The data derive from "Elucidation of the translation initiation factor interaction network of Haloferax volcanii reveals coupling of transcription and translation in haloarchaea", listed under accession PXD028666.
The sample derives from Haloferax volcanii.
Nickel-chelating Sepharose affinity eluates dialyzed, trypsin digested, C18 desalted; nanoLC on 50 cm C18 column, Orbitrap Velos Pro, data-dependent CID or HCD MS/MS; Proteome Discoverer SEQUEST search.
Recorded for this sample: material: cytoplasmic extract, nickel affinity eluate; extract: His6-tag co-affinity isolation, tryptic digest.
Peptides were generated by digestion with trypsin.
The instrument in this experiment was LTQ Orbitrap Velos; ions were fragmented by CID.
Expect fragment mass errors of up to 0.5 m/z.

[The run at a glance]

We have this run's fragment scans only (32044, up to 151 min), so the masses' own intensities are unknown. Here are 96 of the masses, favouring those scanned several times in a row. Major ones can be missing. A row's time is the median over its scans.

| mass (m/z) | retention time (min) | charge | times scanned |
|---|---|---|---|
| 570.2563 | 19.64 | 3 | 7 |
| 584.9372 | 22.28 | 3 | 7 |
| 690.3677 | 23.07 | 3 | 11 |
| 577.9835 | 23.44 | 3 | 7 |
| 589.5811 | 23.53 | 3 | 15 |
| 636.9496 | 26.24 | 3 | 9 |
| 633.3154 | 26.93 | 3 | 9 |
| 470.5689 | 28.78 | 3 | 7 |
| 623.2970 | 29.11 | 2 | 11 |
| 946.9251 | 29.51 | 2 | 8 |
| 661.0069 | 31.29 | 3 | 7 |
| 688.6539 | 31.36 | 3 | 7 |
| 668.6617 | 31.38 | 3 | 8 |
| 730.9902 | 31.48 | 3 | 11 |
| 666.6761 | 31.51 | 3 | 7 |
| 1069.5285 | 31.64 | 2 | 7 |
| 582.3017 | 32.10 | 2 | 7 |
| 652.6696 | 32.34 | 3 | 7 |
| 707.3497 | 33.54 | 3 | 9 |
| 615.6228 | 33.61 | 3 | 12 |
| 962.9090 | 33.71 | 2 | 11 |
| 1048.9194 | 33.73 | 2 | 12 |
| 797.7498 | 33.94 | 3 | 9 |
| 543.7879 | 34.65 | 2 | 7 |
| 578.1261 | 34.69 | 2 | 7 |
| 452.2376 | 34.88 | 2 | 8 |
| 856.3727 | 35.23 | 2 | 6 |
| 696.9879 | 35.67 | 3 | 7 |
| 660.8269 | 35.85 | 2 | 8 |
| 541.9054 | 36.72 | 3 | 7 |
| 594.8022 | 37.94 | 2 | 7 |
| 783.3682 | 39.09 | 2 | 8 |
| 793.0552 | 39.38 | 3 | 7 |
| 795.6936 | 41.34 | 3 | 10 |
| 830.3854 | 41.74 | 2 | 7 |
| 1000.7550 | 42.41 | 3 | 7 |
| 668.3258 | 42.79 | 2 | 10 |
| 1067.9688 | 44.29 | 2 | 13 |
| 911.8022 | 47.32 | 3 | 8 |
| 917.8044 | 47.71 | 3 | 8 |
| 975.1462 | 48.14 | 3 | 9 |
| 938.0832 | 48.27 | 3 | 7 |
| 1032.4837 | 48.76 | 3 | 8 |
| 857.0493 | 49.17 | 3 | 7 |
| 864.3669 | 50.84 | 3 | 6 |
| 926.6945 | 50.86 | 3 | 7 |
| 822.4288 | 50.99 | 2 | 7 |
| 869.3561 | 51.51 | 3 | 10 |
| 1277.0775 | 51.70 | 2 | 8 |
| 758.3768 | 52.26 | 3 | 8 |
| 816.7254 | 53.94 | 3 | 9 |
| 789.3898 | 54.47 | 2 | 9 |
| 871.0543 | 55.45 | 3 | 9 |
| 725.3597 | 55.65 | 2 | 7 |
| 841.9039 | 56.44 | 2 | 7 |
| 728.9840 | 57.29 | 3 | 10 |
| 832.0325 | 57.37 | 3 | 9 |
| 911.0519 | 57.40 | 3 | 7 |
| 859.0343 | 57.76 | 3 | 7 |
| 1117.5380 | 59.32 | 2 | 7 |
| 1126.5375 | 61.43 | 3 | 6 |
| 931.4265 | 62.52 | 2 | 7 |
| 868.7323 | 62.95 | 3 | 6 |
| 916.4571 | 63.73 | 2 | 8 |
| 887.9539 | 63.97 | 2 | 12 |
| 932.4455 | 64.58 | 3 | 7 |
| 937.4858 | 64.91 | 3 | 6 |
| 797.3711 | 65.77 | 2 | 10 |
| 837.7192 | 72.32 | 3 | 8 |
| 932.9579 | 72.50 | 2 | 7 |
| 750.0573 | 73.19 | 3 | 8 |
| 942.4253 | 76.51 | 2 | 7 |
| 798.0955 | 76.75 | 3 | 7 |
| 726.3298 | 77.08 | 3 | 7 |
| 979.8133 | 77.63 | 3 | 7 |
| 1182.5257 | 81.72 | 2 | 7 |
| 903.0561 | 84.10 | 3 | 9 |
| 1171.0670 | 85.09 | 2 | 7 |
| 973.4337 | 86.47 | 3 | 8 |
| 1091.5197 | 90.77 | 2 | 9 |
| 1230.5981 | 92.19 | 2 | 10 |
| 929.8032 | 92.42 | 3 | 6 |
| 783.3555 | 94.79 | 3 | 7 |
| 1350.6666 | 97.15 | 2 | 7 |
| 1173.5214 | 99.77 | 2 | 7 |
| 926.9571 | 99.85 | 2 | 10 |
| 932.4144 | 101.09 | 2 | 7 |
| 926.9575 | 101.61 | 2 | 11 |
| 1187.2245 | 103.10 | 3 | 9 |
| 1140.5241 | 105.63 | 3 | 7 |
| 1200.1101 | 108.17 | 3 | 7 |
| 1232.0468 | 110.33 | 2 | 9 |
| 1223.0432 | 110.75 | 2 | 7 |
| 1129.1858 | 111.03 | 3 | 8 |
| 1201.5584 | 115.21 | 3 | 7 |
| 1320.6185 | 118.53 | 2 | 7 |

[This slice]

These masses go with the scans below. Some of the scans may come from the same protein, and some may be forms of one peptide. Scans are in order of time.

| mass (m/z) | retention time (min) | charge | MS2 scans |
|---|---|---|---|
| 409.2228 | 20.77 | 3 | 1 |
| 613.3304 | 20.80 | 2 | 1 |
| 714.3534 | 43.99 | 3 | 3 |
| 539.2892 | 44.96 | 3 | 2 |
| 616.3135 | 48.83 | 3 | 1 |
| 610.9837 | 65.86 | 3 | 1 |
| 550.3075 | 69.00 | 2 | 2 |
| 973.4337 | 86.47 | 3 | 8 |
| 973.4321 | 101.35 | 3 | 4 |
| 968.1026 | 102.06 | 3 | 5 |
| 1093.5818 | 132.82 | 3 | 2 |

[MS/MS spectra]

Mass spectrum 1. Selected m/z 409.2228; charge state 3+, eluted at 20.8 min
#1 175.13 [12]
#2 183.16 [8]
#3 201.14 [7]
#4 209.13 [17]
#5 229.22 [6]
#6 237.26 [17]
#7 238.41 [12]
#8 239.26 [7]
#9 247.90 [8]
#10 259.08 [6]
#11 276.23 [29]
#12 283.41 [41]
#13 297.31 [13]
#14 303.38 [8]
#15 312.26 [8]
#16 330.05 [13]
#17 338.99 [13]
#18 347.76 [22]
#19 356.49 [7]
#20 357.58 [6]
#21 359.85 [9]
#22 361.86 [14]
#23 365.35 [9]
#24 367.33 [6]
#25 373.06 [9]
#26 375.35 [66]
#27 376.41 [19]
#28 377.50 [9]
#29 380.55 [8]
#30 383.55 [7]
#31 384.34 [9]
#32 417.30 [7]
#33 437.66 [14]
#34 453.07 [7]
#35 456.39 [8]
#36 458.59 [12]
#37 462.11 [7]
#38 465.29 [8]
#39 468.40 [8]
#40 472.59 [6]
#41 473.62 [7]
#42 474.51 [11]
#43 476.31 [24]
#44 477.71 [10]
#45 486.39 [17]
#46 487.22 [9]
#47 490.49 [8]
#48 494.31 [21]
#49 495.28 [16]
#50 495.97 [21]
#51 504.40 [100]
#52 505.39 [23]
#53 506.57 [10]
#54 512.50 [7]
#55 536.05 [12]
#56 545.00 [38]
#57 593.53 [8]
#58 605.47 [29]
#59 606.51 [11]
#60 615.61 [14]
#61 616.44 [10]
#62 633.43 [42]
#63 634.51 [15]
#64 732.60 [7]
Peptide candidates:
#1 HVKEVEEVTR	99%
Source protein: Arginase (rocF, D4GZ04)
Peak identities:
| m/z | ion |
|---|---|
| 175.13 | y1 |
| 237.26 | b2 |
| 247.90 | b4++ |
| 276.23 | y2 |
| 297.31 | b5++ |
| 361.86 | b6++ |
| 365.35 | b3 |
| 375.35 | y3 |
| 376.41 | y3 M+1 |
| 486.39 | y4-H2O or y8-H2O++ |
| 494.31 | b4 |
| 504.40 | y4 |
| 505.39 | y4 M+1 |
| 545.00 | y9++ |
| 593.53 | b5 |
| 633.43 | y5 |
| 634.51 | y5 M+1 |
| 732.60 | y6 |

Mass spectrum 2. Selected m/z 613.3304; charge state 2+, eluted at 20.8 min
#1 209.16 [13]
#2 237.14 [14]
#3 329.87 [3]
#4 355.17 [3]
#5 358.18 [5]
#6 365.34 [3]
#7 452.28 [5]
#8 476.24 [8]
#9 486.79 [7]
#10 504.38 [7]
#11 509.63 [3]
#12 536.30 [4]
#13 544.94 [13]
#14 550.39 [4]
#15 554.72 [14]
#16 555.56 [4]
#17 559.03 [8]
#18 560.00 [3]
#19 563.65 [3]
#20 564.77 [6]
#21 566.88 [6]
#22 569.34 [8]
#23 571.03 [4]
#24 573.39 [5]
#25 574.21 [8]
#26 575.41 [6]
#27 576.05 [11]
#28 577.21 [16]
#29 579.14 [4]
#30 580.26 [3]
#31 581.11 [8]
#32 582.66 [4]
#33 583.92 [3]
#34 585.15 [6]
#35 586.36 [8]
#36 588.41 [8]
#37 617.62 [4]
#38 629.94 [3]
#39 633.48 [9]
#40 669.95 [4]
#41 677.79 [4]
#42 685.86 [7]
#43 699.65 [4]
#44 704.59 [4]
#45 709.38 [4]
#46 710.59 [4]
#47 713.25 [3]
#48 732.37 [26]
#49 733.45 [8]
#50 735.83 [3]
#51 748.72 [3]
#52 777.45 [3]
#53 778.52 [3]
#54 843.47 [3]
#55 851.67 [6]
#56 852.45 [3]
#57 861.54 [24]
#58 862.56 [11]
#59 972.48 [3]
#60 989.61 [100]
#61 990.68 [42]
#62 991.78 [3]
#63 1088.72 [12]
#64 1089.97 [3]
The same neutral mass as scan 1, at another charge and at about the same time. Shared peaks include that scan's b2, b3, y4, y5, y6 and y9++.
Peptide candidates:
#1 HVKEVEEVTR	99%
Source protein: Arginase (rocF, D4GZ04)
Peak identities:
| m/z | ion |
|---|---|
| 209.16 | a2 |
| 237.14 | b2 |
| 365.34 | b3 |
| 504.38 | y4 |
| 544.94 | y9++ |
| 633.48 | y5 |
| 732.37 | y6 |
| 733.45 | y6 M+1 |
| 843.47 | y7-H2O |
| 861.54 | y7 |
| 862.56 | y7 M+1 |
| 989.61 | y8 |
| 990.68 | y8 M+1 |
| 1088.72 | y9 |

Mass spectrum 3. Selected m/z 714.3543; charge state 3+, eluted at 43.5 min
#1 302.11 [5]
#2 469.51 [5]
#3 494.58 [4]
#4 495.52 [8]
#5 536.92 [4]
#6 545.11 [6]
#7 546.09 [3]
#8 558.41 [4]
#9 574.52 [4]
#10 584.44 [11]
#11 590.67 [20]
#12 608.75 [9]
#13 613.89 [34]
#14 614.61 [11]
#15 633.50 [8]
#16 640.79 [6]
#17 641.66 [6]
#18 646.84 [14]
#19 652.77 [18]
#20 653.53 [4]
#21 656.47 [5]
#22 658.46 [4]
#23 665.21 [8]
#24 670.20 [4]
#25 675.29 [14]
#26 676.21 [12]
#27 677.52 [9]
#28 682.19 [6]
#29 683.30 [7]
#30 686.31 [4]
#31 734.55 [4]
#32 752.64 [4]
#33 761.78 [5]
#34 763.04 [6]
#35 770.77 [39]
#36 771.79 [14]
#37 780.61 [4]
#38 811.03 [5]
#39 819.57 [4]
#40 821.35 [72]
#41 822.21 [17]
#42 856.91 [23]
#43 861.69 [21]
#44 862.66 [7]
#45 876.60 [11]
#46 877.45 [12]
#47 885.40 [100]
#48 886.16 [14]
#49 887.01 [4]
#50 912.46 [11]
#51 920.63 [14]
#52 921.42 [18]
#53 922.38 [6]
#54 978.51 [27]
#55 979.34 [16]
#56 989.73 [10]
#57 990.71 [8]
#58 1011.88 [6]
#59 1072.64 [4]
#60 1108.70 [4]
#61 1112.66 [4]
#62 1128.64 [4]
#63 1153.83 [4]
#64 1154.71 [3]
Peptide candidates:
#1 DADAGATN[Deamidated]AKHVKEVEEVTR	55%
Source protein: Arginase (rocF, D4GZ04), if the peptide is right
Peak identities:
| m/z | ion |
|---|---|
| 302.11 | b3 |
| 590.67 | y16+++ |
| 633.50 | y5 |
| 640.79 | b13++ |
| 677.52 | y11++ |
| 770.77 | y13++ |
| 819.57 | b16++ |
| 821.35 | y14++ |
| 856.91 | y15++ |
| 885.40 | y16++ |
| 920.63 | y17++ |
| 989.73 | y8 |

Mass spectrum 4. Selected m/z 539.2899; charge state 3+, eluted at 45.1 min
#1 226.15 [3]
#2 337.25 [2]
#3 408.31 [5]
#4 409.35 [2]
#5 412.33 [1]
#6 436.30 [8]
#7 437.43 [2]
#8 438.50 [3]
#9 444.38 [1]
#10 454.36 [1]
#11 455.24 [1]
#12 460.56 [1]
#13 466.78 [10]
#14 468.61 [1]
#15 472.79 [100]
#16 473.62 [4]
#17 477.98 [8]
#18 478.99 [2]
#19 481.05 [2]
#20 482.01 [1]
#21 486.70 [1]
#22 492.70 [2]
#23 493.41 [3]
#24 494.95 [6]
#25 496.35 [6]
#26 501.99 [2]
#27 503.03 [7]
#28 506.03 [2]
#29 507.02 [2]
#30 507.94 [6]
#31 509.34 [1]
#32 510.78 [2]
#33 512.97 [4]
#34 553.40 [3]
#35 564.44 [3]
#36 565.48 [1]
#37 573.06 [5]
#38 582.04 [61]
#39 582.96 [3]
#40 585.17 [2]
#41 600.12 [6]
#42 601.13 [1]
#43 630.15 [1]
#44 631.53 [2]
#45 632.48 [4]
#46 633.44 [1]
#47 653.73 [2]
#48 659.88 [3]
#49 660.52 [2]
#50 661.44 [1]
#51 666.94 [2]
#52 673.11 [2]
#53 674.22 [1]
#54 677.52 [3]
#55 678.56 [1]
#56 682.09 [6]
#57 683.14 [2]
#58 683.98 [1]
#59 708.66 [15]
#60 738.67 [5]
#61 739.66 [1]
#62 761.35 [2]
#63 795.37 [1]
Peptide candidates:
#1 EAPGVGTPVRGGVTYR	90%
Source protein: Arginase (rocF, D4GZ04)
Peak identities:
| m/z | ion |
|---|---|
| 337.25 | b4-H2O |
| 436.30 | b5-H2O |
| 437.43 | b5-H2O M+1 |
| 466.78 | y14-H2O+++ |
| 472.79 | y14+++ |
| 553.40 | y10++ |
| 582.04 | y11++ |
| 659.88 | y13++ |
| 708.66 | y14++ |

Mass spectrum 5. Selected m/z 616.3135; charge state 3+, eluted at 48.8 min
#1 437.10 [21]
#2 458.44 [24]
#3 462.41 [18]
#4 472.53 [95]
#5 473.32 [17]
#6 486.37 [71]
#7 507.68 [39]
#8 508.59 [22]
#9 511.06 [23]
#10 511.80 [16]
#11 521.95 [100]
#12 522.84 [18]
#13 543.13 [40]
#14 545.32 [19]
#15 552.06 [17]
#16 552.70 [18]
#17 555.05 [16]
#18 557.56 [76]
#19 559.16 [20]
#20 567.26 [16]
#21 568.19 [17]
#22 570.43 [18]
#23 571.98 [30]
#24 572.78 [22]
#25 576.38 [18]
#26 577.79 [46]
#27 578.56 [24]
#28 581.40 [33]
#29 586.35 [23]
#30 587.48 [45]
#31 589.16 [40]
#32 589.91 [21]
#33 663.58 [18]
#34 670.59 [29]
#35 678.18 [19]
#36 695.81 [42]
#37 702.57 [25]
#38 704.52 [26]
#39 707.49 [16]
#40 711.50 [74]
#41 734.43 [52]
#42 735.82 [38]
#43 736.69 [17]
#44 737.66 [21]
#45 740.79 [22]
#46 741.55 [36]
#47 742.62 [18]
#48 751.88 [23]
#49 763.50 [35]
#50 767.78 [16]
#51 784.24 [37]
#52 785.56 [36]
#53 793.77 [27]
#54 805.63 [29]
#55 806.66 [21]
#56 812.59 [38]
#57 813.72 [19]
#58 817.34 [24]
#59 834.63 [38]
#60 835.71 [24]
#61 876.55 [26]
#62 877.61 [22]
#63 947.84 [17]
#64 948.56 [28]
Peptide candidates:
#1 GGVTYREAHAAM[Oxidation]ELVAR	98%
Source protein: Arginase (rocF, D4GZ04)
Peak identities:
| m/z | ion |
|---|---|
| 458.44 | y4 |
| 486.37 | b9++ |
| 507.68 | y9++ |
| 521.95 | b10++ |
| 543.13 | y10++ |
| 557.56 | b11++ |
| 587.48 | y5 |
| 695.81 | b13++ |
| 734.43 | y6 |
| 751.88 | b14++ |
| 763.50 | b7 |
| 805.63 | y7 |
| 834.63 | b8 |
| 835.71 | b8 M+1 |
| 876.55 | y8 |

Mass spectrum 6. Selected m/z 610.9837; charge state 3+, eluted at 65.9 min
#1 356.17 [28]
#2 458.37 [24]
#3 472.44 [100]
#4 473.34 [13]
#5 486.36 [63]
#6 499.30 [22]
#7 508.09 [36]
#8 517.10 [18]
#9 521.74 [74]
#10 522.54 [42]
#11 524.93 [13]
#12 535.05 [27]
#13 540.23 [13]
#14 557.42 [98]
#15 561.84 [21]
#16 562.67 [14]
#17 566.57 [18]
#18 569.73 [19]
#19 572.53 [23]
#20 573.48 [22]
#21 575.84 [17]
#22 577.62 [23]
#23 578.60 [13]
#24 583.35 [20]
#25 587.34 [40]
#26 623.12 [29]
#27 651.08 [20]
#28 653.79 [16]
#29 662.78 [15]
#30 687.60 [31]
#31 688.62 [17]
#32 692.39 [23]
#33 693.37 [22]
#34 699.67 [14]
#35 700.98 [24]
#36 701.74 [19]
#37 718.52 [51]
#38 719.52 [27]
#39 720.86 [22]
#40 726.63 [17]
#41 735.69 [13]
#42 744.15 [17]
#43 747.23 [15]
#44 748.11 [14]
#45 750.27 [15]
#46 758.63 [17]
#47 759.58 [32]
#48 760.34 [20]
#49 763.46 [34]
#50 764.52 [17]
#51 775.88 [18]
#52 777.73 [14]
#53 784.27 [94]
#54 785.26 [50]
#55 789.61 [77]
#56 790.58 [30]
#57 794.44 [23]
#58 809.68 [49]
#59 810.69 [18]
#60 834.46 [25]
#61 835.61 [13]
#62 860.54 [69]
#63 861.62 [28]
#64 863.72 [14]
Compared with scan 5, the neutral mass is about 15.99 Da lighter. Shared peaks include scan 5's b7, b8, b9++, b10++, b11++, y4 and y5. Moved by the same mass, divided by the ion's charge: scan 5's b13++ to 687.60, b14++ to 744.15, y6 to 718.52, y7 to 789.61, y8 to 860.54.
Peptide candidates:
#1 GGVTYREAHAAMELVAR	99%
Source protein: Arginase (rocF, D4GZ04)
Peak identities:
| m/z | ion |
|---|---|
| 458.37 | y4 |
| 486.36 | b9++ |
| 499.30 | y9++ |
| 521.74 | b10++ |
| 535.05 | y10++ |
| 557.42 | b11++ |
| 587.34 | y5 |
| 623.12 | b12++ |
| 687.60 | b13++ |
| 718.52 | y6 |
| 719.52 | y6 M+1 |
| 744.15 | b14++ |
| 763.46 | b7 |
| 764.52 | b7 M+1 |
| 789.61 | y7 |
| 790.58 | y7 M+1 |
| 809.68 | y14++ |
| 834.46 | b8 |
| 835.61 | b8 M+1 |
| 860.54 | y8 |
| 861.62 | y8 M+1 |

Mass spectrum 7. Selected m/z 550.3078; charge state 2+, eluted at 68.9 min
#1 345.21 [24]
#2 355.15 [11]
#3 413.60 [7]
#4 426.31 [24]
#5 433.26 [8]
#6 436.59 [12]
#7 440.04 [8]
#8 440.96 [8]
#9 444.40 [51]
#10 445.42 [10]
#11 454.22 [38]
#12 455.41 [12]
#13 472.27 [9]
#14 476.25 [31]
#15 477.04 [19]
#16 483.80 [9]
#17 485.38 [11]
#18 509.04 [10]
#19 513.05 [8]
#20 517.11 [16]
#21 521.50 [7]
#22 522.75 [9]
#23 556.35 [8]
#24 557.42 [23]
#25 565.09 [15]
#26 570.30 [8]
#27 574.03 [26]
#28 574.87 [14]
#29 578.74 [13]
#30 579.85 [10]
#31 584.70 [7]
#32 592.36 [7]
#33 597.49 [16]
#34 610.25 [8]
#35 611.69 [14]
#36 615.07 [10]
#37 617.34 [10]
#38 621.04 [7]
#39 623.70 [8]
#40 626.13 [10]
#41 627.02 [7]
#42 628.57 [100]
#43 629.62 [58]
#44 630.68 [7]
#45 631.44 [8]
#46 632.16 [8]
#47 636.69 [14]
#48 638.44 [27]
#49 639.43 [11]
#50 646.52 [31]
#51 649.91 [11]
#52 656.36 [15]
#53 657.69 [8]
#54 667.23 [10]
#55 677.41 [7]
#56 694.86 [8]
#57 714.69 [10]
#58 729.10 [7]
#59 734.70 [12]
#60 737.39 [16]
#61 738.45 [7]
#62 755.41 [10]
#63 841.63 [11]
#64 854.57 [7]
Peptide candidates:
#1 EENVAIVGLR	99%
Source protein: Arginase (rocF, D4GZ04)
Peak identities:
| m/z | ion |
|---|---|
| 345.21 | y3 or a3 |
| 355.15 | b3-H2O |
| 426.31 | y4-H2O |
| 444.40 | y4 |
| 445.42 | y4 M+1 |
| 454.22 | b4-H2O |
| 455.41 | b4-H2O M+1 |
| 472.27 | b4 |
| 557.42 | y5 |
| 628.57 | y6 |
| 638.44 | b6-H2O |
| 639.43 | b6-H2O M+1 |
| 656.36 | b6 |
| 737.39 | b7-H2O |
| 755.41 | b7 |
| 841.63 | y8 |

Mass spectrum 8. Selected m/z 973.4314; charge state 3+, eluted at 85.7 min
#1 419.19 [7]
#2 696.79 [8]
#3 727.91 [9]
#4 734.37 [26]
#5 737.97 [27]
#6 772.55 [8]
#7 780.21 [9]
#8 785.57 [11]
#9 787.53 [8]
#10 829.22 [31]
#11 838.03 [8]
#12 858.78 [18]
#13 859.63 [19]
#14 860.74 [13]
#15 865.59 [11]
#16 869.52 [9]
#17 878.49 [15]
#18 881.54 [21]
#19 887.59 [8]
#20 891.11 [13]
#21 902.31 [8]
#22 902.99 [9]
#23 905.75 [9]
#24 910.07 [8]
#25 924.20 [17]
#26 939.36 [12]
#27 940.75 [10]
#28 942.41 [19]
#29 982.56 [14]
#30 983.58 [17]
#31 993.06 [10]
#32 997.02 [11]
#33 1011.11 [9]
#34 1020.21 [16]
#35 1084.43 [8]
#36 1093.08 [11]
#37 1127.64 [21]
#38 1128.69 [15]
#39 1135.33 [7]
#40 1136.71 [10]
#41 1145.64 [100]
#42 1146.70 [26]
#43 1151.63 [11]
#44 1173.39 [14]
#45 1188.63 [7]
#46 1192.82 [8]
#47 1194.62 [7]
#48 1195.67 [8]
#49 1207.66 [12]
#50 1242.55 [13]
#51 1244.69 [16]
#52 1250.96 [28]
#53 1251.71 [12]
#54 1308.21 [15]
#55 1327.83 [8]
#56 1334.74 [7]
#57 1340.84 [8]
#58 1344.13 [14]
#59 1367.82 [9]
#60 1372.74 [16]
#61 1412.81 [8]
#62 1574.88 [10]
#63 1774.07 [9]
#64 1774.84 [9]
Peptide candidates:
#1 SVDDAEAEAIRDSDVTVYTM[Oxidation]SDIDER	99%
Source protein: Arginase (rocF, D4GZ04)
Peak identities:
| m/z | ion |
|---|---|
| 419.19 | y3 |
| 734.37 | y6 |
| 737.97 | b14++ |
| 787.53 | b15++ |
| 838.03 | b16++ |
| 878.49 | b17-H2O++ |
| 881.54 | y7 or y15++ |
| 887.59 | b17++ |
| 982.56 | y8 |
| 983.58 | b10-H2O |
| 1093.08 | b20++ |
| 1127.64 | b21-H2O++ or y9-H2O |
| 1136.71 | b21++ |
| 1145.64 | y9 |
| 1146.70 | y9 M+1 |
| 1151.63 | y20++ |
| 1244.69 | y10 |
| 1250.96 | b23++ |
| 1251.71 | y22++ |
| 1308.21 | b24++ |
| 1327.83 | y11-H2O |
| 1372.74 | b25++ |
| 1774.07 | b17 |

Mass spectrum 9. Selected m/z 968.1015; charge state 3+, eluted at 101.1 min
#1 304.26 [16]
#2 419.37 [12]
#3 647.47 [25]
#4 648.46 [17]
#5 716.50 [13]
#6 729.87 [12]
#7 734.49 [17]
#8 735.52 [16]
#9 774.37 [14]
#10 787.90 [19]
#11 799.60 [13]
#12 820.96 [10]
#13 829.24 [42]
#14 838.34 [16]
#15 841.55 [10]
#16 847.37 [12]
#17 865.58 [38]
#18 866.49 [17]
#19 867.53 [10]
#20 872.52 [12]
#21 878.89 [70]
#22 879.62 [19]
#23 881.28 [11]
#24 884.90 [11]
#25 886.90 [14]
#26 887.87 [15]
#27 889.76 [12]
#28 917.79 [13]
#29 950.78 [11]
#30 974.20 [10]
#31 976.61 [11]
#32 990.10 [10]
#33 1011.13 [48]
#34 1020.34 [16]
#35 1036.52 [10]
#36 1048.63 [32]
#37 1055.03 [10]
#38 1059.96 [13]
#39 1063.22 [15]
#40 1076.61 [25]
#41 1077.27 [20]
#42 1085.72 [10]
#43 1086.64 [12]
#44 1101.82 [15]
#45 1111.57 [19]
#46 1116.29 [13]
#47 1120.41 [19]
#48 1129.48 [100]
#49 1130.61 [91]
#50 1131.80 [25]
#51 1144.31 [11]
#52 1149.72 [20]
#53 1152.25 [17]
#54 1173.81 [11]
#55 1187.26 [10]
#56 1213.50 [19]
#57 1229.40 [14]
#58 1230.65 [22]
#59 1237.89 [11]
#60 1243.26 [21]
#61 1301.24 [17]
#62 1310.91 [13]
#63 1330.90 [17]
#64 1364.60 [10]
Against scan 8, the neutral mass is about 15.99 Da lighter. The peaks in common include scan 8's b16++, b17++, y3 and y6. Moved by the same mass, divided by the ion's charge: scan 8's b25++ to 1364.60, y9 to 1129.48.
Peptide candidates:
#1 SVDDAEAEAIRDSDVTVYTMSDIDER	90%
Source protein: Arginase (rocF, D4GZ04)
Peak identities:
| m/z | ion |
|---|---|
| 304.26 | y2 |
| 419.37 | y3 |
| 647.47 | y5 |
| 716.50 | y6-H2O |
| 734.49 | y6 |
| 829.24 | b16-H2O++ |
| 838.34 | b16++ |
| 865.58 | y7 |
| 866.49 | y7 M+1 |
| 878.89 | b17-H2O++ or b17-NH3++ |
| 887.87 | b17++ |
| 1111.57 | y9-H2O |
| 1129.48 | y9 |
| 1301.24 | y23++ |
| 1364.60 | b25++ |

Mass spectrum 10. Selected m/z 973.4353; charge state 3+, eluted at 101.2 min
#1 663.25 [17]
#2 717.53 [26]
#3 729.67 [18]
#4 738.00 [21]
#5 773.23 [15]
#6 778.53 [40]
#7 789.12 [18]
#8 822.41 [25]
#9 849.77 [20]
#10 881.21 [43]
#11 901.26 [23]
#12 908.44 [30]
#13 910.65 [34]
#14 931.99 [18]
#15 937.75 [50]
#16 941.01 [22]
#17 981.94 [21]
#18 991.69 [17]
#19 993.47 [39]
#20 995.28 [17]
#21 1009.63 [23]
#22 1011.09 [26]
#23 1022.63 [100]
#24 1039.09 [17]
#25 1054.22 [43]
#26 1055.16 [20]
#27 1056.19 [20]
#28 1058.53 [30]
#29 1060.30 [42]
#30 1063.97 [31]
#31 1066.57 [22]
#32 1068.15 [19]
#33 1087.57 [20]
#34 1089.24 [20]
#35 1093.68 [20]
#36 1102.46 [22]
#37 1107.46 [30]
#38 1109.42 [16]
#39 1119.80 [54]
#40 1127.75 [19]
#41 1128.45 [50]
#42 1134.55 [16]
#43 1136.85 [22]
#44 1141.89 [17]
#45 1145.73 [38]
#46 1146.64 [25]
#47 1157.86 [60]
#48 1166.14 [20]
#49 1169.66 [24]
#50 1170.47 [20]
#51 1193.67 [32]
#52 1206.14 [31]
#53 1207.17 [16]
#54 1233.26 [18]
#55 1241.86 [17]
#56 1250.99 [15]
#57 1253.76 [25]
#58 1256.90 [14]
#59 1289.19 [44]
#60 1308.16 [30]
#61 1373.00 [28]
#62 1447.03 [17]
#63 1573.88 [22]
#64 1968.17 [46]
The same precursor as scan 8, but 16 min later. Recurring here: that scan's b14++, b21++, b23++, b24++, b25++ and y9.
Peptide candidates:
#1 SVDDAEAEAIRDSDVTVYTM[Oxidation]SDIDER	90%
Source protein: Arginase (rocF, D4GZ04)
Peak identities:
| m/z | ion |
|---|---|
| 717.53 | y6-NH3 |
| 738.00 | b14++ |
| 778.53 | b15-H2O++ |
| 1127.75 | y9-H2O or b21-H2O++ |
| 1136.85 | b21++ |
| 1145.73 | y9 |
| 1146.64 | y9 M+1 |
| 1157.86 | b11 |
| 1241.86 | b23-H2O++ |
| 1250.99 | b23++ |
| 1308.16 | b24++ |
| 1373.00 | b25++ |
| 1573.88 | b15 |

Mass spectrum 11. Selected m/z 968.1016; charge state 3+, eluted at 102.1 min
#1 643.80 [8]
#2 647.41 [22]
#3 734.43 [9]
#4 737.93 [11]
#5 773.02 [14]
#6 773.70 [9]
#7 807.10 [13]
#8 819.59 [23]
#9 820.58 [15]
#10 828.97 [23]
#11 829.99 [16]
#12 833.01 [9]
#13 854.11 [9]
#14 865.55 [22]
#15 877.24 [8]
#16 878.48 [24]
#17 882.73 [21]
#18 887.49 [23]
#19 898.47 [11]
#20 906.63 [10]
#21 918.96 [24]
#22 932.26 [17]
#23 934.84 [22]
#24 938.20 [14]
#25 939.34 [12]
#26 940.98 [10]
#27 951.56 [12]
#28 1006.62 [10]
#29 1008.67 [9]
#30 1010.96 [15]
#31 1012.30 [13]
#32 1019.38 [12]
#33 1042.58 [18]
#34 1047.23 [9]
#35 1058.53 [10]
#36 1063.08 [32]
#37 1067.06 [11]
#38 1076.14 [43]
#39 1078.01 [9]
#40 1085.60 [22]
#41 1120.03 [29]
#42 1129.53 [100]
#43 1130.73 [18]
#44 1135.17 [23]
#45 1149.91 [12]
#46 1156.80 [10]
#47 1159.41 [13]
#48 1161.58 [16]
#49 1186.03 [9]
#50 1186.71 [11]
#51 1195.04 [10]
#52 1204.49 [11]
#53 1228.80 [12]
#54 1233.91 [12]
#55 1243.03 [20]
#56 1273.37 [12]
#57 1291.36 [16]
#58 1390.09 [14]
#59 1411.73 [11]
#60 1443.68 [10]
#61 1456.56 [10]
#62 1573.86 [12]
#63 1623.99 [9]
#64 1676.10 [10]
The same precursor as scan 9. The peaks in common include that scan's b17++, y5, y6, y7 and y9.
Peptide candidates:
#1 SVDDAEAEAIRDSDVTVYTMSDIDER	90%
Source protein: Arginase (rocF, D4GZ04)
Peak identities:
| m/z | ion |
|---|---|
| 647.41 | y5 |
| 734.43 | y6 |
| 737.93 | b14++ |
| 865.55 | y7 |
| 887.49 | b17++ |
| 951.56 | y16++ |
| 1076.14 | b20-H2O++ |
| 1129.53 | y9 |
| 1186.03 | b22++ |
| 1228.80 | y10 |
| 1411.73 | y12-NH3 |
| 1573.86 | b15 |

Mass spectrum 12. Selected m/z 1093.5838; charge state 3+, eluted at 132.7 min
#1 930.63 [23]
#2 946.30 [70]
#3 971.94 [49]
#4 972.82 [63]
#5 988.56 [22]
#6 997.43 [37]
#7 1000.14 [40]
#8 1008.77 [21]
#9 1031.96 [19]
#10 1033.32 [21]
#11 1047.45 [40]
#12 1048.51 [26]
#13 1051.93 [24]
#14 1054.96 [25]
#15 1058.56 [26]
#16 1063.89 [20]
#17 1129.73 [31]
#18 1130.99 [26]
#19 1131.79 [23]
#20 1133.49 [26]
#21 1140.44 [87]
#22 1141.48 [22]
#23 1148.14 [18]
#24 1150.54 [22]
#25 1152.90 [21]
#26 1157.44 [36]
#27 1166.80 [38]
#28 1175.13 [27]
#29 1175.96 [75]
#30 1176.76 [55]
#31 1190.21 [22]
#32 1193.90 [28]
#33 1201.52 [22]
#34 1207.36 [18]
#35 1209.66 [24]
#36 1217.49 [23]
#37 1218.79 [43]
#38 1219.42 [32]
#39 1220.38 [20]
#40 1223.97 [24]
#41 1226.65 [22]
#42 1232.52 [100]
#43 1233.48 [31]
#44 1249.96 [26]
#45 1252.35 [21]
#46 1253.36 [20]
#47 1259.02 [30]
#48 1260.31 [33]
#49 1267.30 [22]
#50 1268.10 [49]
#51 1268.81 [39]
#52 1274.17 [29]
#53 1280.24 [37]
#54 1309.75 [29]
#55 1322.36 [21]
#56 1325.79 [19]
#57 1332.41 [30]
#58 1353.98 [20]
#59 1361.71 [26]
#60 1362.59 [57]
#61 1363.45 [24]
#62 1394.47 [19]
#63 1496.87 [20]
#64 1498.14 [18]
Peptide candidates:
#1 SLADAVSTALAEGTTPLALGGDHSIAIGSLVGSAR	90%
Source protein: Arginase (rocF, D4GZ04)
Peak identities:
| m/z | ion |
|---|---|
| 930.63 | y10 |
| 946.30 | y20++ |
| 1047.45 | y22++ |
| 1129.73 | b12 |
| 1140.44 | y24++ |
| 1175.13 | b25++ |
| 1175.96 | y25++ |
| 1232.52 | y26++ |
| 1267.30 | b27++ |
| 1268.10 | y27++ or y13 |
| 1496.87 | y16 |

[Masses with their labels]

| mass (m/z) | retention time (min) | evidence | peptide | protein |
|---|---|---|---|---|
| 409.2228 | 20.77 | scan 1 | HVKEVEEVTR | rocF |
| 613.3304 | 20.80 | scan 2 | HVKEVEEVTR | rocF |
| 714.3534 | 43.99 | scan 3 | DADAGATN[Deamidated]AKHVKEVEEVTR (uncertain) | rocF, if the peptide is right |
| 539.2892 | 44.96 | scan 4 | EAPGVGTPVRGGVTYR | rocF |
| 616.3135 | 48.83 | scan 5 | GGVTYREAHAAM[Oxidation]ELVAR | rocF |
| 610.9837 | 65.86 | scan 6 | GGVTYREAHAAMELVAR | rocF |
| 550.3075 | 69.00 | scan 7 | EENVAIVGLR | rocF |
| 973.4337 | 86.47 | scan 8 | SVDDAEAEAIRDSDVTVYTM[Oxidation]SDIDER | rocF |
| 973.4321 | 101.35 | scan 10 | SVDDAEAEAIRDSDVTVYTM[Oxidation]SDIDER | rocF |
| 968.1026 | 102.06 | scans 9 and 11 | SVDDAEAEAIRDSDVTVYTMSDIDER | rocF |
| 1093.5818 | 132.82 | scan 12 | SLADAVSTALAEGTTPLALGGDHSIAIGSLVGSAR | rocF |

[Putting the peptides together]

- Scans 1, 2, 4, 5, 6, 7, 8, 9, 10, 11 and 12: 6 peptides of Arginase (rocF, D4GZ04). These scans cover residues 69-113, 166-201 and 234-260 of its 299 residues. Scan 3 may belong here too.